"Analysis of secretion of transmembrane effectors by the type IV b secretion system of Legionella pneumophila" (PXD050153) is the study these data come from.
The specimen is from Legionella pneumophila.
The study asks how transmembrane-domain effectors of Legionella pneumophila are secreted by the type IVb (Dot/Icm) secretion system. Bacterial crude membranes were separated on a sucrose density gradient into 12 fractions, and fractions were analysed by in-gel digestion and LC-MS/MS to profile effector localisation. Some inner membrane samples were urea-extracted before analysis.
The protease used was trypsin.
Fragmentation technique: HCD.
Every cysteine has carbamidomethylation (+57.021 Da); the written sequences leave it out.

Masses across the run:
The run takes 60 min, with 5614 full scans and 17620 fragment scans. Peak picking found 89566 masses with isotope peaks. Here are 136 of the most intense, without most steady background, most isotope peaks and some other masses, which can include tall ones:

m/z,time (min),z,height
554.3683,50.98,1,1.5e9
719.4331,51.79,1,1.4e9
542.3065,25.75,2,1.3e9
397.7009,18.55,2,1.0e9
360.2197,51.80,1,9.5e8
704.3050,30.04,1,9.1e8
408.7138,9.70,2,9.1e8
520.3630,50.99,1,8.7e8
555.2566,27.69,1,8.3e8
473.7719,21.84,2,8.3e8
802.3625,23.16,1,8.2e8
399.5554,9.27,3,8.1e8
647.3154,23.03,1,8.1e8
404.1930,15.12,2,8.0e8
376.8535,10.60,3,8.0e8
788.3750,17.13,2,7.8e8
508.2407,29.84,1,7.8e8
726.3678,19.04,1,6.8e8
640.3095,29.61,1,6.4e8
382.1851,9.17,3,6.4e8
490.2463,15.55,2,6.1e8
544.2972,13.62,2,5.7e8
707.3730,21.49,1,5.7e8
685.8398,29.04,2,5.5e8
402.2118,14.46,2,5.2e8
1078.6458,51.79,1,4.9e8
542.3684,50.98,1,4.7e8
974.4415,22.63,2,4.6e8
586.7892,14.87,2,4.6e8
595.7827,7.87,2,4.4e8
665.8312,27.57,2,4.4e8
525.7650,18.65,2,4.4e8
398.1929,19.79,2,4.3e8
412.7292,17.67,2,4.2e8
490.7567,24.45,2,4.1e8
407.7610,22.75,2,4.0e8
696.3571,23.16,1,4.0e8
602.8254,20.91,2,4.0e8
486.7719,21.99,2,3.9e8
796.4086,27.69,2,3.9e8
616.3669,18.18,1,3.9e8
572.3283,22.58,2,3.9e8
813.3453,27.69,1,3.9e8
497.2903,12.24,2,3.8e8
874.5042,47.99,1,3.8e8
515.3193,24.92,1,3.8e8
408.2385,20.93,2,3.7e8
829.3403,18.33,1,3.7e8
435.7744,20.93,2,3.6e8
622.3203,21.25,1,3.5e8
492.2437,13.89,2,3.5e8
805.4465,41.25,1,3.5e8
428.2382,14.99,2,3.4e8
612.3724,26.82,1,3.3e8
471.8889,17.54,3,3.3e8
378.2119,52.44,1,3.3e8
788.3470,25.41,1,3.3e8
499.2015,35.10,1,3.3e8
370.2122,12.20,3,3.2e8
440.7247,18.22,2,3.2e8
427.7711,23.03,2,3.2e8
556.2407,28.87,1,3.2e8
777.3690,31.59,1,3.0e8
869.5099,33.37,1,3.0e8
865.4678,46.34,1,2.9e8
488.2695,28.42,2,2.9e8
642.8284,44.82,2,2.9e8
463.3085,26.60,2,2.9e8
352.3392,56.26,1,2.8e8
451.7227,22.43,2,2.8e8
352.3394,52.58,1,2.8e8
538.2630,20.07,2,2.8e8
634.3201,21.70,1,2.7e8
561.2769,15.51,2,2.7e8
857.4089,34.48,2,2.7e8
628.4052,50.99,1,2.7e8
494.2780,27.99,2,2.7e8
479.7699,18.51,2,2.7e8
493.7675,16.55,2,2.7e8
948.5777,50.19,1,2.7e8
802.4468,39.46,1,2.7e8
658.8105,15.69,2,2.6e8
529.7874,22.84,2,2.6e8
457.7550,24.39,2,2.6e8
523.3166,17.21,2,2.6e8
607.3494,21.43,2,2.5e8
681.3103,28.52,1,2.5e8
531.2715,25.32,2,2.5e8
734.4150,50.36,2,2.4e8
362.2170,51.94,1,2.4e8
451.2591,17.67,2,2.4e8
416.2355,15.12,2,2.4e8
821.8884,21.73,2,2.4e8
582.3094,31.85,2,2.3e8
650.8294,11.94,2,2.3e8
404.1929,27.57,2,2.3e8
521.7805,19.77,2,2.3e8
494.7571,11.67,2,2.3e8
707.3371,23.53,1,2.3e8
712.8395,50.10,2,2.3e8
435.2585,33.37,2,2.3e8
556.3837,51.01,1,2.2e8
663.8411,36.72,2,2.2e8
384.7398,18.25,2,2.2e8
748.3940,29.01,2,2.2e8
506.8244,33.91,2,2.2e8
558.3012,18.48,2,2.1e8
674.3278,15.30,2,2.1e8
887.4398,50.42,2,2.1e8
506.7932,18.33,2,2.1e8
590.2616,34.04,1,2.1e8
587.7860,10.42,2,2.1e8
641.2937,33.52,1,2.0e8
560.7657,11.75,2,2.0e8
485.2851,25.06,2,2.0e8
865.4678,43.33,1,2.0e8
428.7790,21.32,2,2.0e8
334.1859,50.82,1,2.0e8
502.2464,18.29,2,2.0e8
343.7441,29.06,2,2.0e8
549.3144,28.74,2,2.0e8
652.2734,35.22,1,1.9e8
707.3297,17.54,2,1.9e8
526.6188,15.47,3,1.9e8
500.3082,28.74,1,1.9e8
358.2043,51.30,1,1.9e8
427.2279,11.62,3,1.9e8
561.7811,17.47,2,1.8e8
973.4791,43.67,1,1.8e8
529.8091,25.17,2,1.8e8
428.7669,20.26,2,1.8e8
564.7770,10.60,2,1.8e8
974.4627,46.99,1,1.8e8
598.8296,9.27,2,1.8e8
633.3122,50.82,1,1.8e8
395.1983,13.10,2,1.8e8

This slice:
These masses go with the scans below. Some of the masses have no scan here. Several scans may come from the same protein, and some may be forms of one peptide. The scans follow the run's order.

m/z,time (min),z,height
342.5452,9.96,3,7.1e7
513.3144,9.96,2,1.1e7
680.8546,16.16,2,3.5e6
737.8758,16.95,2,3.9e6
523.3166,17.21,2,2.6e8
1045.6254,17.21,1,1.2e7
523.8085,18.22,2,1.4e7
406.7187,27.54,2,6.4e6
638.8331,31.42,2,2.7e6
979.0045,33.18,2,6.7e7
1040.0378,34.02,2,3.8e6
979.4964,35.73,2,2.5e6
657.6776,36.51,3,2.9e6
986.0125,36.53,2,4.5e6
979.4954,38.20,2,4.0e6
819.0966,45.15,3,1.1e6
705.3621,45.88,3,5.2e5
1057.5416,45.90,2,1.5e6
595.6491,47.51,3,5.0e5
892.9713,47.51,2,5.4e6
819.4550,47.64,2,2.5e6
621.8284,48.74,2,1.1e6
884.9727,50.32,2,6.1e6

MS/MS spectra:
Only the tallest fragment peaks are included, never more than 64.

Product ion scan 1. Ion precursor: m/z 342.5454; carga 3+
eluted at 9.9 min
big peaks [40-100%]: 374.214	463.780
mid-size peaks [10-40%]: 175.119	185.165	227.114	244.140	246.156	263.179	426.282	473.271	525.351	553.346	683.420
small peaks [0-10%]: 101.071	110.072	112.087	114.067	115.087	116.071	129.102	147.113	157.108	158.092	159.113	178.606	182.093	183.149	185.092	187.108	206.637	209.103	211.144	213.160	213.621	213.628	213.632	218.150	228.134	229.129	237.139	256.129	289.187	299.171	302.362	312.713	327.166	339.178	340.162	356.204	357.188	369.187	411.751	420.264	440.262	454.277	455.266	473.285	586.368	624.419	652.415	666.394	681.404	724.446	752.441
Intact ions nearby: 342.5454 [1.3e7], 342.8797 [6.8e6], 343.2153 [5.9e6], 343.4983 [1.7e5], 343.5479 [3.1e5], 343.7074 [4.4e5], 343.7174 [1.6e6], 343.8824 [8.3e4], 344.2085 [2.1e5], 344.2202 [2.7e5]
Peak labels:
mz,ion
175.12,y1
246.16,y2
374.21,y3
473.29,y4
586.37,y5
683.42,y6
420.26,y7^2
463.78,y8^2
187.11,b2
440.26,b4
553.35,b5
652.42,b6
157.11,y1-H2O
158.09,y1-NH3
229.13,y2-NH3
356.20,y3-H2O
357.19,y3-NH3
666.39,y6-NH3
411.75,y7-NH3^2
455.27,y8-NH3^2
159.11,a2
525.35,a5
624.42,a6
183.15,internal PI-CO
185.17,internal IV-CO
211.14,internal PI
213.16,internal IV
228.13,internal VQ
244.14,internal SR
299.17,internal VQA
454.28,internal SRPI
101.07,immonium Q
112.09,immonium R-NH3
First choice: VSRPIVQAR - 0.99
From: DotF (dotF, O54615)

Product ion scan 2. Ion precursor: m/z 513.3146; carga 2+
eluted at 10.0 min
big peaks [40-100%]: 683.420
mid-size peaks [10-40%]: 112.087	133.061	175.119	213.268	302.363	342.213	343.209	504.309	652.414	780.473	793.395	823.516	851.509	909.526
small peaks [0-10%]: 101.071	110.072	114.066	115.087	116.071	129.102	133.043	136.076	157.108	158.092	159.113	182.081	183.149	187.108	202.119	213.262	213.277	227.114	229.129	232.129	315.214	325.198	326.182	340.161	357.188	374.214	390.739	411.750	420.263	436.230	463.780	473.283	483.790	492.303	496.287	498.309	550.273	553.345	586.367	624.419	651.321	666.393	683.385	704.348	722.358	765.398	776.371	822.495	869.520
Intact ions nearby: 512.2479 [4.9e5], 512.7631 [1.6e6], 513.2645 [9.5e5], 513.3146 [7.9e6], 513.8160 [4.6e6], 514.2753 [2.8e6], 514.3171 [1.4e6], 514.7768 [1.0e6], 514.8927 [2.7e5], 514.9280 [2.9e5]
The same neutral mass as scan 1, at another charge and at about the same time. The peaks in common include scan 1's b6, y1, y3, y4, y5, y6, y7^2 and y8^2.
Peak labels:
mz,ion
175.12,y1
374.21,y3
473.28,y4
586.37,y5
683.42,y6
342.21,y6^2
420.26,y7^2
463.78,y8^2
187.11,b2
343.21,b3
553.35,b5
652.41,b6
780.47,b7
390.74,b7^2
851.51,b8
157.11,y1-H2O
158.09,y1-NH3
229.13,y2-NH3
357.19,y3-NH3
666.39,y6-NH3
822.50,y7-NH3
411.75,y7-NH3^2
909.53,y8-NH3
325.20,b3-H2O
326.18,b3-NH3
159.11,a2
315.21,a3
624.42,a6
823.52,a8
504.31,p-H2O^2
101.07,immonium Q
112.09,immonium R-NH3
First choice: VSRPIVQAR - 0.99
From: DotF (dotF, O54615)

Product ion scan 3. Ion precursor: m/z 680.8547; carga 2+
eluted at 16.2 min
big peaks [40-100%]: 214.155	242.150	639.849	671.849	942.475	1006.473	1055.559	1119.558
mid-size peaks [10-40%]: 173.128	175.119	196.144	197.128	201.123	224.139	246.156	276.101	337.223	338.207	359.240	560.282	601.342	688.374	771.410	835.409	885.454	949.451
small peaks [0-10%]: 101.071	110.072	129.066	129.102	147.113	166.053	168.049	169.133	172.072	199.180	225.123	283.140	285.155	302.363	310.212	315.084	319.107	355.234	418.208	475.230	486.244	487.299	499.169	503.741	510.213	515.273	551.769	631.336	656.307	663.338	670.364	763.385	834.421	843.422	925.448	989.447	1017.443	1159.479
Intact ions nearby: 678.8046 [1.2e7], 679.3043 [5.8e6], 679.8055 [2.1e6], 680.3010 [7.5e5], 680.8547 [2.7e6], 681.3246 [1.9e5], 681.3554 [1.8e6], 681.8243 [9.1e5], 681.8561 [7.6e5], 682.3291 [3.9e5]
Peak labels:
mz,ion
175.12,y1
246.16,y2
359.24,y3
487.30,y4
601.34,y5
688.37,y6
835.41,y7
418.21,y7^2
949.45,y8
475.23,y8^2
1006.47,y9
503.74,y9^2
1119.56,y10
560.28,y10^2
242.15,b2
355.23,b3
670.36,y6-H2O
771.41,y7-CH4SO
885.45,y8-CH4SO
942.48,y9-CH4SO
989.45,y9-NH3
1055.56,y10-CH4SO
551.77,y10-NH3^2
224.14,b2-H2O
225.12,b2-NH3
337.22,b3-H2O
338.21,b3-NH3
656.31,b6-NH3
101.07,a1
214.16,a2
671.85,p-H2O^2
172.07,internal GN
285.16,internal IGN
319.11,internal GNM(+15.99)
First choice: QIIGNM(+15.99)SNQIAR - 0.99
From: DotF (dotF, O54615)

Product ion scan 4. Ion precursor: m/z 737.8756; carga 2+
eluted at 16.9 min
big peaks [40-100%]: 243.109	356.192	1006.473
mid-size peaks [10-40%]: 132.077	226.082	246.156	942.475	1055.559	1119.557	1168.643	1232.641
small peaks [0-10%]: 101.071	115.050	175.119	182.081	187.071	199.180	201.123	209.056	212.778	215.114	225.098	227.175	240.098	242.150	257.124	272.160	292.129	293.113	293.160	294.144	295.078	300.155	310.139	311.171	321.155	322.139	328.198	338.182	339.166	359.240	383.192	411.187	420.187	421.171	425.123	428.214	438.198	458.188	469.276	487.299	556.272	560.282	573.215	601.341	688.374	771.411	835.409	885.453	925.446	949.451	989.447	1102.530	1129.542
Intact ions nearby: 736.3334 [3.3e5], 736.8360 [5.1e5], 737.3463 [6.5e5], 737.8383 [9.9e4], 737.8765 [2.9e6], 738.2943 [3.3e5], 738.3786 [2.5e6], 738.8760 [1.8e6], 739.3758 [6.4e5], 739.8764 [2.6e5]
Against scan 3, the neutral mass is about 114.04 Da heavier. The peaks in common include that scan's y4, y5, y6, y7, y8, y9, y10 and y10^2. Moved by the same mass: that scan's b2 to 356.19 (b3 here), b3 to 469.28 (b4 here).
Peak labels:
mz,ion
175.12,y1
246.16,y2
359.24,y3
487.30,y4
601.34,y5
688.37,y6
835.41,y7
949.45,y8
1006.47,y9
1119.56,y10
560.28,y10^2
1232.64,y11
243.11,b2
356.19,b3
469.28,b4
771.41,y7-CH4SO
885.45,y8-CH4SO
942.48,y9-CH4SO
989.45,y9-NH3
1055.56,y10-CH4SO
1102.53,y10-NH3
1168.64,y11-CH4SO
225.10,b2-H2O
226.08,b2-NH3
338.18,b3-H2O
339.17,b3-NH3
215.11,a2
328.20,a3
199.18,internal II-CO
227.18,internal II
242.15,internal QI
101.07,immonium Q
First choice: NQIIGNM(+15.99)SNQIAR - 0.99
From: DotF (dotF, O54615)

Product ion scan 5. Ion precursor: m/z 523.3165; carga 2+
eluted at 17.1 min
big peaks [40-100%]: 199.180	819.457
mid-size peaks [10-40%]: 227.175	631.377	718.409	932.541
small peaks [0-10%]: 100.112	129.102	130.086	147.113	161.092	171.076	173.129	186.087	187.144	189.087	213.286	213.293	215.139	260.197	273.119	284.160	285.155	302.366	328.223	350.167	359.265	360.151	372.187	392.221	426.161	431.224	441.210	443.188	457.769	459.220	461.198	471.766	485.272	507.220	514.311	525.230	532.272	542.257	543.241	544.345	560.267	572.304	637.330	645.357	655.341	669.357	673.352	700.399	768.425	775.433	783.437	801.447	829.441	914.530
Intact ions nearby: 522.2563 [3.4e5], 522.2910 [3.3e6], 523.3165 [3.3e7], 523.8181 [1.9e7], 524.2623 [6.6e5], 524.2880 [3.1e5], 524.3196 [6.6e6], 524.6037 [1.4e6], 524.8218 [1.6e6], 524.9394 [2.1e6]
Peak labels:
mz,ion
147.11,y1
260.20,y2
359.27,y3
544.35,y5
631.38,y6
718.41,y7
819.46,y8
932.54,y9
227.18,b2
328.22,b3
129.10,y1-H2O
130.09,y1-NH3
700.40,y7-H2O
801.45,y8-H2O
914.53,y9-H2O
457.77,y9-H2O^2
669.36,b7-H2O
768.43,b8-H2O
199.18,a2
514.31,p-H2O^2
161.09,internal TS-CO
171.08,internal TS-H2O
186.09,internal GQ
187.14,internal LT-CO
189.09,internal TS
215.14,internal LT
273.12,internal SGQ
285.16,internal GQV
360.15,internal SSGQ
372.19,internal SGQV
First choice: ILTSSGQVIK - 0.99
From: DotF (dotF, O54615)

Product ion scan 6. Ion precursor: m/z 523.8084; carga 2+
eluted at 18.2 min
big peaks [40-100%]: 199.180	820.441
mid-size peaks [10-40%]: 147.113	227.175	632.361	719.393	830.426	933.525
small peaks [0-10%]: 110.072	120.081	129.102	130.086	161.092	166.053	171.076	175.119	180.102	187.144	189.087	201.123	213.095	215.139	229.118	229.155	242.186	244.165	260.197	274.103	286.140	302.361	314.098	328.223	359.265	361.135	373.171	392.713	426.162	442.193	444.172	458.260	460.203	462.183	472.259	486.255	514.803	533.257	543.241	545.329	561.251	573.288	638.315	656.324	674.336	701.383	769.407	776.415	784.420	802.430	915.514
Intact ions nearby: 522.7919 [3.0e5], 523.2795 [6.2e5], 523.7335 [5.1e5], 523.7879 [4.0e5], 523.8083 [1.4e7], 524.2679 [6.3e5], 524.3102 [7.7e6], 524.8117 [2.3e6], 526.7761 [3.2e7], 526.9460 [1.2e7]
Against scan 5, the neutral mass is about 0.98 Da heavier. The peaks in common include that scan's b2, b3, y1, y2 and y3. Moved by the same mass: scan 5's y5 to 545.33, y6 to 632.36, y7 to 719.39, y8 to 820.44, y9 to 933.53.
Peak labels:
mz,ion
147.11,y1
260.20,y2
359.27,y3
545.33,y5
632.36,y6
719.39,y7
820.44,y8
933.53,y9
227.18,b2
328.22,b3
129.10,y1-H2O
130.09,y1-NH3
242.19,y2-H2O
701.38,y7-H2O
802.43,y8-H2O
915.51,y9-H2O
458.26,y9-H2O^2
769.41,b8-H2O
199.18,a2
514.80,p-H2O^2
161.09,internal TS-CO
171.08,internal TS-H2O
187.14,internal LT-CO
189.09,internal TS
201.12,internal Q(+0.98)V-CO
215.14,internal LT
229.12,internal Q(+0.98)V
274.10,internal SGQ(+0.98)
286.14,internal GQ(+0.98)V
361.14,internal SSGQ(+0.98)
373.17,internal SGQ(+0.98)V
First choice: ILTSSGQ(+0.98)VIK - 0.95
From: DotF (dotF, O54615)

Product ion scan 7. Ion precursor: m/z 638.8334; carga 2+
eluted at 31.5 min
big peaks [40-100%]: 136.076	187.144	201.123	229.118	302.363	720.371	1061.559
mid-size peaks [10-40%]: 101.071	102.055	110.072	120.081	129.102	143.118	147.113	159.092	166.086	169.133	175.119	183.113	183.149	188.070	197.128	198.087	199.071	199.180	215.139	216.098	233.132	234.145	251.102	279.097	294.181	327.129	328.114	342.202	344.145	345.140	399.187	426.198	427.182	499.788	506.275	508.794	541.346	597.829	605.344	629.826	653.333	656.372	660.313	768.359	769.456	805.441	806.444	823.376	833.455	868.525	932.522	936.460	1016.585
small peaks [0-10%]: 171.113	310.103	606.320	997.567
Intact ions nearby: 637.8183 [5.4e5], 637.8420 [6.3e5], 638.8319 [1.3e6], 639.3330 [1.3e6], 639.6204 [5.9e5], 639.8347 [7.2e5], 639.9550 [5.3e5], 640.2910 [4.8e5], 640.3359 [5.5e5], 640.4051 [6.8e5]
Peak labels:
mz,ion
175.12,y1
506.28,y4
605.34,y5
720.37,y6
833.46,y7
932.52,y8
1061.56,y9
216.10,b2
345.14,b3
541.35,y5-CH4SO
656.37,y6-CH4SO
769.46,y7-CH4SO
868.53,y8-CH4SO
997.57,y9-CH4SO
198.09,b2-H2O
199.07,b2-NH3
327.13,b3-H2O
328.11,b3-NH3
426.20,b4-H2O
427.18,b4-NH3
101.07,a1
629.83,p-H2O^2
342.20,internal EVI
102.06,immonium E
First choice: QSEVIN(+0.98)VLM(+15.99)AR - 0.98
From: DotF (dotF, O54615)

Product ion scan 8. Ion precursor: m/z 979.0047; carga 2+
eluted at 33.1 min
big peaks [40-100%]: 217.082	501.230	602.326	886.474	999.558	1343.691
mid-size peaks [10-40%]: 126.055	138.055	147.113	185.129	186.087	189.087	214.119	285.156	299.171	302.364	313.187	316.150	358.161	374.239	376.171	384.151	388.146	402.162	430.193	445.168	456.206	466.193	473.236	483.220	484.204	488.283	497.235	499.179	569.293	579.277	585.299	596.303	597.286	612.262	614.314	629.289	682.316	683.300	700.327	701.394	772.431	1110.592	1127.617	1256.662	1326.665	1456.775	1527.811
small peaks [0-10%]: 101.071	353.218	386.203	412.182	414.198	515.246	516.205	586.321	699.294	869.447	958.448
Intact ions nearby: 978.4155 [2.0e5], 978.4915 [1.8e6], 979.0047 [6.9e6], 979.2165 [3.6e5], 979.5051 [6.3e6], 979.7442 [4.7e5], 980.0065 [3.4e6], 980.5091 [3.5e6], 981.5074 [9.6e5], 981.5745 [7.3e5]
Peak labels:
mz,ion
147.11,y1
374.24,y3
488.28,y4
602.33,y5
701.39,y6
772.43,y7
886.47,y8
999.56,y9
1127.62,y10
1256.66,y11
1343.69,y12
1456.78,y13
1527.81,y14
217.08,b2
316.15,b3
430.19,b4
501.23,b5
614.31,b6
958.45,b9
585.30,y5-NH3
869.45,y8-NH3
1110.59,y10-NH3
1326.67,y12-NH3
412.18,b4-H2O
483.22,b5-H2O
484.20,b5-NH3
596.30,b6-H2O
597.29,b6-NH3
189.09,a2
473.24,a5
586.32,a6
185.13,internal AL
186.09,internal NA
214.12,internal VN
285.16,internal VNA
299.17,internal NAL
386.20,internal NALS
414.20,internal EVNA
101.07,immonium Q
First choice: SEVNALSEQINAVNNNIK - 0.99
From: DotF (dotF, O54615)

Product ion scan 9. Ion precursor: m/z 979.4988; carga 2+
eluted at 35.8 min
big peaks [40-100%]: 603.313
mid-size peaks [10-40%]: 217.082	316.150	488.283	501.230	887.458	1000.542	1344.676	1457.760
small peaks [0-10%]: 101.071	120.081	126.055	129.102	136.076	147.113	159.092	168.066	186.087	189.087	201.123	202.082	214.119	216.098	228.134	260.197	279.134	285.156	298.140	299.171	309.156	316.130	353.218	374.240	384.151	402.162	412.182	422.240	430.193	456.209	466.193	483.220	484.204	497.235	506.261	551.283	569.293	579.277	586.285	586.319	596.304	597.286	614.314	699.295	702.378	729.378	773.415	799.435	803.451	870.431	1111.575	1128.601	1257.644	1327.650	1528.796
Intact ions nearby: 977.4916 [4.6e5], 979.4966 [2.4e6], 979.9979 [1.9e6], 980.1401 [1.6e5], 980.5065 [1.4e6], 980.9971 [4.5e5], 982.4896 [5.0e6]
Against scan 8, this peptide measures about 0.99 Da heavier. Recurring here: that scan's b2, b3, b4, b5, b6, y1, y3 and y4. Shifted by that mass: scan 8's y5 to 603.31, y6 to 702.38, y7 to 773.42, y8 to 887.46, y9 to 1000.54.
Peak labels:
mz,ion
147.11,y1
260.20,y2
374.24,y3
488.28,y4
603.31,y5
702.38,y6
773.42,y7
887.46,y8
1000.54,y9
1128.60,y10
1257.64,y11
1344.68,y12
1457.76,y13
729.38,y13^2
1528.80,y14
217.08,b2
316.15,b3
430.19,b4
501.23,b5
614.31,b6
129.10,y1-H2O
586.29,y5-NH3
870.43,y8-NH3
1111.58,y10-NH3
1327.65,y12-NH3
298.14,b3-H2O
412.18,b4-H2O
483.22,b5-H2O
484.20,b5-NH3
596.30,b6-H2O
597.29,b6-NH3
189.09,a2
586.32,a6
186.09,internal NA
201.12,internal LS
214.12,internal VN
228.13,internal IN
285.16,internal VNA
299.17,internal NAL
101.07,immonium Q
First choice: SEVNALSEQINAVN(+0.98)NNIK - 0.95
From: DotF (dotF, O54615)

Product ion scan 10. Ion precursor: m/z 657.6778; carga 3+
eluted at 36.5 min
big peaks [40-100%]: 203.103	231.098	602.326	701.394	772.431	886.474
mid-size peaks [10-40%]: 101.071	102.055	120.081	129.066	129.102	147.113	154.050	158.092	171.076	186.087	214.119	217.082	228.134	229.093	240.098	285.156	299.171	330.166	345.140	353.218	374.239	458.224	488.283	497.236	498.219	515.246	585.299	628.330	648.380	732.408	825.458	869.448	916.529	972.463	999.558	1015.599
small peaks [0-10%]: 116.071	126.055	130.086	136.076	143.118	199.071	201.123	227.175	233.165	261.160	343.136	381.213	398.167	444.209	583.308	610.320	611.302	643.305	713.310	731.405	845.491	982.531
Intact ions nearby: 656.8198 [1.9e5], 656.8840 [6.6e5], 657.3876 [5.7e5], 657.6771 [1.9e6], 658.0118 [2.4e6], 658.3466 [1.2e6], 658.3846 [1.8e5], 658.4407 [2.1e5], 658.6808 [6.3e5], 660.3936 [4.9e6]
Compared with scan 8, the neutral mass is about 14.02 Da heavier. Shared peaks include that scan's y1, y3, y4, y5, y6, y7, y8 and y9. Shifted by that mass: that scan's b2 to 231.10, b3 to 330.17, b4 to 444.21, b5 to 515.25, b6 to 628.33.
Peak labels:
mz,ion
147.11,y1
374.24,y3
488.28,y4
602.33,y5
701.39,y6
772.43,y7
886.47,y8
999.56,y9
231.10,b2
330.17,b3
444.21,b4
515.25,b5
628.33,b6
972.46,b9
129.10,y1-H2O
130.09,y1-NH3
585.30,y5-NH3
869.45,y8-NH3
982.53,y9-NH3
497.24,b5-H2O
498.22,b5-NH3
610.32,b6-H2O
611.30,b6-NH3
203.10,a2
158.09,internal NA-CO
186.09,internal NA
199.07,internal SE-H2O
201.12,internal LS
214.12,internal VN
217.08,internal SE
228.13,internal IN
229.09,internal NN
285.16,internal VNA
299.17,internal NAL
343.14,internal NNN
345.14,internal SEQ
458.22,internal LSEQ
101.07,immonium Q
102.06,immonium E
First choice: SE(+14.02)VNALSEQINAVNNNIK - 0.85
From: DotF (dotF, O54615)

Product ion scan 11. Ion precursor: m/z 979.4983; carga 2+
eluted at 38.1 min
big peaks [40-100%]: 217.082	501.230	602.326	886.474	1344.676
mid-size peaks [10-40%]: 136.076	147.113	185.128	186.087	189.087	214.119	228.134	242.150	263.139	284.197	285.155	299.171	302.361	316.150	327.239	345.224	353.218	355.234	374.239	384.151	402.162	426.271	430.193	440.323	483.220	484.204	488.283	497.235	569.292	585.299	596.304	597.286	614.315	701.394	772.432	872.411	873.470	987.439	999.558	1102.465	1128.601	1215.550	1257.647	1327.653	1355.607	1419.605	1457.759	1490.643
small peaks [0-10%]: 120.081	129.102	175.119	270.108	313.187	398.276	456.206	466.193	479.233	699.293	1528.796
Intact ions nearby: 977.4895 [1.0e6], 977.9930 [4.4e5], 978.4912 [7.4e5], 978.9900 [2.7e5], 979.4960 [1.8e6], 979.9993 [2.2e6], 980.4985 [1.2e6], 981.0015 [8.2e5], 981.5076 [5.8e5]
Same precursor as scan 9, but 2 min later. A modification may sit on another residue here, which would move the fragments between the two sites. The peaks in common include that scan's y1, y3, y4, y10, y11, y12, y13 and y14.
Peak labels:
mz,ion
147.11,y1
374.24,y3
488.28,y4
602.33,y5
701.39,y6
772.43,y7
886.47,y8
999.56,y9
1128.60,y10
1257.65,y11
1344.68,y12
1457.76,y13
1528.80,y14
217.08,b2
316.15,b3
430.19,b4
501.23,b5
614.32,b6
129.10,y1-H2O
585.30,y5-NH3
1327.65,y12-NH3
483.22,b5-H2O
484.20,b5-NH3
596.30,b6-H2O
597.29,b6-NH3
189.09,a2
185.13,internal AL
186.09,internal NA
214.12,internal VN
228.13,internal IN
285.16,internal VNA
299.17,internal NAL
First choice: SEVNALSEQ(+0.98)INAVNNNIK - 0.99
From: DotF (dotF, O54615)

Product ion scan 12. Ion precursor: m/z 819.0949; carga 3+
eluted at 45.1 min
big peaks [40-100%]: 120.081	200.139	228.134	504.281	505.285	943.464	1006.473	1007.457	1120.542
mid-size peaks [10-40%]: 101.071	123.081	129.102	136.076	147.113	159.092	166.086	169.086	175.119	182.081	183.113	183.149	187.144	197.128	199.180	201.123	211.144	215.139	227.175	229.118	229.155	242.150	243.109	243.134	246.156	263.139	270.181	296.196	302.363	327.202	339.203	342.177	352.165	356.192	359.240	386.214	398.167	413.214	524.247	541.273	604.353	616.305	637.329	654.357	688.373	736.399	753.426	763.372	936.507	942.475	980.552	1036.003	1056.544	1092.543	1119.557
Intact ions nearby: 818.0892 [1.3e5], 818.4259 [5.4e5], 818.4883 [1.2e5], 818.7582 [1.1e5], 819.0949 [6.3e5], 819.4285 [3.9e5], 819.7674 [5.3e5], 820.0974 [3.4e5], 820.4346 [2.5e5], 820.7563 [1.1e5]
Relative to scan 4, this peptide measures about 980.53 Da heavier. Shared peaks include scan 4's y1, y2, y3 and y6.
Peak labels:
mz,ion
175.12,y1
246.16,y2
359.24,y3
688.37,y6
1007.46,y9
1120.54,y10
228.13,b2
342.18,b3
413.21,b4
541.27,b5
654.36,b6
753.43,b7
980.55,b9
943.46,y9-CH4SO
1056.54,y10-CH4SO
524.25,b5-NH3
637.33,b6-NH3
736.40,b7-NH3
200.14,a2
327.20,internal IVN
356.19,internal LNQ
101.07,immonium Q
First choice: NLNAQIVNLNQIIGN(+0.98)M(+15.99)SNQIAR - 0.55; or NLNAQIVNLNQ(+0.98)IIGNM(+15.99)SNQIAR - 0.20; or NLNAQIVNLN(+0.98)QIIGNM(+15.99)SNQIAR - 0.15
From: DotF (dotF, O54615)

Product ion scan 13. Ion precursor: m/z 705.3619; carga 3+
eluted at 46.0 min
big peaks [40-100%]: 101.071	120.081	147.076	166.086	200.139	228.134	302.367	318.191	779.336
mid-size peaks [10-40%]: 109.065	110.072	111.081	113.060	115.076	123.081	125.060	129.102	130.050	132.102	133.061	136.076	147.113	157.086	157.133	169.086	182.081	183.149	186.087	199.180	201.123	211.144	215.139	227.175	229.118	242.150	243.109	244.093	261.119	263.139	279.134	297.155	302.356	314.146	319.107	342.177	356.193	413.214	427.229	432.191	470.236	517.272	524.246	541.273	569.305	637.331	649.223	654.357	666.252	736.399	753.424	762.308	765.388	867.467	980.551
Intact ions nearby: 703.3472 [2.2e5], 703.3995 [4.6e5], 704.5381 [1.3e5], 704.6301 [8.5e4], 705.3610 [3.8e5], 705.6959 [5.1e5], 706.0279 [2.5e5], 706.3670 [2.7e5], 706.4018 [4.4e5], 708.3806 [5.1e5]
Peak labels:
mz,ion
147.08,y1
261.12,y2
666.25,y6
779.34,y7
228.13,b2
342.18,b3
413.21,b4
541.27,b5
654.36,b6
753.42,b7
867.47,b8
980.55,b9
130.05,y1-NH3
243.11,y2-H2O
244.09,y2-NH3
649.22,y6-NH3
762.31,y7-NH3
524.25,b5-NH3
637.33,b6-NH3
736.40,b7-NH3
200.14,a2
314.15,internal NAQ
319.11,internal GNM(+15.99)
356.19,internal LNQ
427.23,internal LNAQ
432.19,internal IGNM(+15.99)
470.24,internal NLNQ
101.07,immonium Q
First choice: NLNAQIVNLNQIIGNM(+15.99)SNQ - 0.99
From: DotF (dotF, O54615)

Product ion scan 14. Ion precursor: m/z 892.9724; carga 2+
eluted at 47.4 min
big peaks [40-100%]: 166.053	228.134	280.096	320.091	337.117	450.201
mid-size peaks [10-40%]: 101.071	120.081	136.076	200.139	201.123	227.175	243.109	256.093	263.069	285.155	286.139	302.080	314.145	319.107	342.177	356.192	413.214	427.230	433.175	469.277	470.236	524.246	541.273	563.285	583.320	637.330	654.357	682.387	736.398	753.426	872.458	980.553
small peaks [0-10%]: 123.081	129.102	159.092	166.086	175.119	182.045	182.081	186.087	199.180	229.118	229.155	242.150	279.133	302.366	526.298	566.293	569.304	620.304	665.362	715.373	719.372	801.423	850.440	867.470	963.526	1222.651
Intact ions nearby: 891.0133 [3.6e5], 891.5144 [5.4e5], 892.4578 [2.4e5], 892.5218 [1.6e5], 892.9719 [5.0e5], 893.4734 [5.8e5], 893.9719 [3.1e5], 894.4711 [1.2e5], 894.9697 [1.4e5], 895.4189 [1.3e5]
Compared with scan 13, the neutral mass is about 329.13 Da lighter. Recurring here: that scan's b2, b3, b4, b5, b6, b7, b8 and b9. Shifted by that mass: scan 13's y6 to 337.12 (y3 here), y7 to 450.20 (y4 here).
Peak labels:
mz,ion
166.05,y1
280.10,y2
337.12,y3
450.20,y4
563.29,y5
228.13,b2
342.18,b3
413.21,b4
541.27,b5
654.36,b6
753.43,b7
867.47,b8
980.55,b9
1222.65,b11
263.07,y2-NH3
319.11,y3-H2O
320.09,y3-NH3
433.18,y4-NH3
524.25,b5-NH3
637.33,b6-NH3
736.40,b7-NH3
850.44,b8-NH3
963.53,b9-NH3
200.14,a2
186.09,internal NA
199.18,internal II-CO
227.18,internal II
242.15,internal QI
243.11,internal NQ
285.16,internal IGN
314.15,internal NAQ
356.19,internal LNQ
427.23,internal LNAQ
469.28,internal LNQI
470.24,internal NLNQ
101.07,immonium Q
First choice: NLNAQIVNLNQIIGNM(+15.99) - 0.99
From: DotF (dotF, O54615)

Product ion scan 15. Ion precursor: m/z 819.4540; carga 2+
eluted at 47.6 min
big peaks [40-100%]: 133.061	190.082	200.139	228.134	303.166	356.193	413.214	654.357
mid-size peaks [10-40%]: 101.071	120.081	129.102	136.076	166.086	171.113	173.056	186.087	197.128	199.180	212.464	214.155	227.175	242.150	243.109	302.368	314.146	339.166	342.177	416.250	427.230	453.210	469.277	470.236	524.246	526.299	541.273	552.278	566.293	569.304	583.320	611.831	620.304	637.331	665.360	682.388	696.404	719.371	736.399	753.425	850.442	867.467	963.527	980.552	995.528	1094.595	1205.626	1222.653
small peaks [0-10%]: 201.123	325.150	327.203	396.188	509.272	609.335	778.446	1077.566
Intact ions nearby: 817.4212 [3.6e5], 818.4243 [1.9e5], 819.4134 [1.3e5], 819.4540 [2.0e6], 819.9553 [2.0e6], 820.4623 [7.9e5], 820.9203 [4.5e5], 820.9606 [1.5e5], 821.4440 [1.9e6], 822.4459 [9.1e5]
Against scan 14, the neutral mass is about 147.04 Da lighter. Recurring here: that scan's b3, b4, b5, b6, b7, b8, b9 and b11. Moved by the same mass: that scan's y2 to 133.06 (y1 here), y3 to 190.08 (y2 here), y4 to 303.17 (y3 here), y5 to 416.25 (y4 here).
Peak labels:
mz,ion
133.06,y1
190.08,y2
303.17,y3
416.25,y4
228.13,b2
342.18,b3
413.21,b4
541.27,b5
654.36,b6
753.43,b7
867.47,b8
980.55,b9
1094.60,b10
1222.65,b11
173.06,y2-NH3
325.15,b3-NH3
396.19,b4-NH3
524.25,b5-NH3
637.33,b6-NH3
736.40,b7-NH3
850.44,b8-NH3
963.53,b9-NH3
1077.57,b10-NH3
1205.63,b11-NH3
200.14,a2
171.11,internal IG
186.09,internal NA
199.18,internal II-CO
214.16,internal QI-CO
227.18,internal II
242.15,internal QI
243.11,internal NQ
314.15,internal NAQ
327.20,internal IVN
356.19,internal LNQ
427.23,internal LNAQ
469.28,internal LNQI
470.24,internal NLNQ
101.07,immonium Q
First choice: NLNAQIVNLNQIIGN - 0.99
From: DotF (dotF, O54615)

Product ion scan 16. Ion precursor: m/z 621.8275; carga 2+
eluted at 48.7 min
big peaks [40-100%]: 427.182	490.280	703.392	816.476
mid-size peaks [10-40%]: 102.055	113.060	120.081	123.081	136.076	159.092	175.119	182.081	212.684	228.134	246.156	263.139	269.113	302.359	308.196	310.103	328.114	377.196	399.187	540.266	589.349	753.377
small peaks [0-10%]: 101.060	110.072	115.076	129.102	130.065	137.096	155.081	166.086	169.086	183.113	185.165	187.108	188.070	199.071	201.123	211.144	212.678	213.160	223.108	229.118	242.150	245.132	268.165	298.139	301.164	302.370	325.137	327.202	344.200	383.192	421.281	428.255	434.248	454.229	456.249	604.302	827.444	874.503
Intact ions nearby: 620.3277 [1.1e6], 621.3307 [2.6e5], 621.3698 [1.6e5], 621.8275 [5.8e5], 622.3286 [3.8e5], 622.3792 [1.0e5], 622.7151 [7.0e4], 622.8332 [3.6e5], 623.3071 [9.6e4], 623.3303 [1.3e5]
Peak labels:
mz,ion
175.12,y1
246.16,y2
377.20,y3
490.28,y4
589.35,y5
703.39,y6
816.48,y7
199.07,b2
328.11,b3
427.18,b4
540.27,b5
753.38,b7
310.10,b3-H2O
399.19,a4
185.17,internal VI-CO
201.12,internal EV-CO
213.16,internal VI
228.13,internal IN
229.12,internal EV
245.13,internal LM
327.20,internal VIN
344.20,internal VLM
102.06,immonium E
First choice: (-17.03)-QSEVINVLMAR - 0.99
From: DotF (dotF, O54615)

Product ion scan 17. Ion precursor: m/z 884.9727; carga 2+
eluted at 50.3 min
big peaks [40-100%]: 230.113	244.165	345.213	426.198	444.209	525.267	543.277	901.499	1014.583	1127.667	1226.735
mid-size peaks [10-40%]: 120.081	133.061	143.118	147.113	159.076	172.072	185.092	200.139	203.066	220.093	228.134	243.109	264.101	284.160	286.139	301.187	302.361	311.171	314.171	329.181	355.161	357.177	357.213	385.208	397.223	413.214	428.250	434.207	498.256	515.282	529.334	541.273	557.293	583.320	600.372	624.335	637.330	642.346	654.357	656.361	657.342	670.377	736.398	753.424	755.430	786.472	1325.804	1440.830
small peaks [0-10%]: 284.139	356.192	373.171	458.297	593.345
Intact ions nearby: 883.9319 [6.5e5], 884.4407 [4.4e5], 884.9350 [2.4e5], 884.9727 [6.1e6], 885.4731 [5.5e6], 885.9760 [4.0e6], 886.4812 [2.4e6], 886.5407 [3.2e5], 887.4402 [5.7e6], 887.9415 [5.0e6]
Against scan 14, the neutral mass is about 16.00 Da lighter. Recurring here: scan 14's b2, b4, b5, b6 and b7. Shifted by that mass: scan 14's y2 to 264.10, y4 to 434.21.
Peak labels:
mz,ion
264.10,y2
434.21,y4
228.13,b2
413.21,b4
541.27,b5
654.36,b6
753.42,b7
637.33,b6-NH3
736.40,b7-NH3
200.14,a2
First choice: NLNAQIVNLNQIIGNM - 0.90
From: DotF (dotF, O54615)

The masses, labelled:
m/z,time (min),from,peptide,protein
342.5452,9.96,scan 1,VSRPIVQAR,dotF
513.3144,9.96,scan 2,VSRPIVQAR,dotF
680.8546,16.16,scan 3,QIIGNM(+15.99)SNQIAR,dotF
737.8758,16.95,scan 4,NQIIGNM(+15.99)SNQIAR,dotF
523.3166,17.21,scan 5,ILTSSGQVIK,dotF
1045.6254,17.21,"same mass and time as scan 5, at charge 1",ILTSSGQVIK,dotF
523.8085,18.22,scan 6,ILTSSGQ(+0.98)VIK,dotF
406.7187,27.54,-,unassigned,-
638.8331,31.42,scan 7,QSEVIN(+0.98)VLM(+15.99)AR,dotF
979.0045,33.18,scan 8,SEVNALSEQINAVNNNIK,dotF
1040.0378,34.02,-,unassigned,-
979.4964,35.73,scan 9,SEVNALSEQINAVN(+0.98)NNIK,dotF
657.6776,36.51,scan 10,SE(+14.02)VNALSEQINAVNNNIK,dotF
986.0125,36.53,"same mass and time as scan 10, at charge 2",SE(+14.02)VNALSEQINAVNNNIK,dotF
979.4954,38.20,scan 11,SEVNALSEQ(+0.98)INAVNNNIK,dotF
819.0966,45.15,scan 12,NLNAQIVNLNQIIGN(+0.98)M(+15.99)SNQIAR (site uncertain),dotF
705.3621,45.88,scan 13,NLNAQIVNLNQIIGNM(+15.99)SNQ,dotF
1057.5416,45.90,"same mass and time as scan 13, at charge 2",NLNAQIVNLNQIIGNM(+15.99)SNQ,dotF
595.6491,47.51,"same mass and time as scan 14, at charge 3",NLNAQIVNLNQIIGNM(+15.99),dotF
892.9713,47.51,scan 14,NLNAQIVNLNQIIGNM(+15.99),dotF
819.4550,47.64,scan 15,NLNAQIVNLNQIIGN,dotF
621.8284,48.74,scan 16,(-17.03)-QSEVINVLMAR,dotF
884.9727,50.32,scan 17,NLNAQIVNLNQIIGNM,dotF

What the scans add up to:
- Scans 1, 2, 3, 4, 5, 6, 7, 8, 9, 10, 11, 12, 13, 14, 15, 16 and 17: 10 peptides of DotF (dotF, O54615). These scans cover residues 140-190, 199-207 and 254-263 of its 269 residues.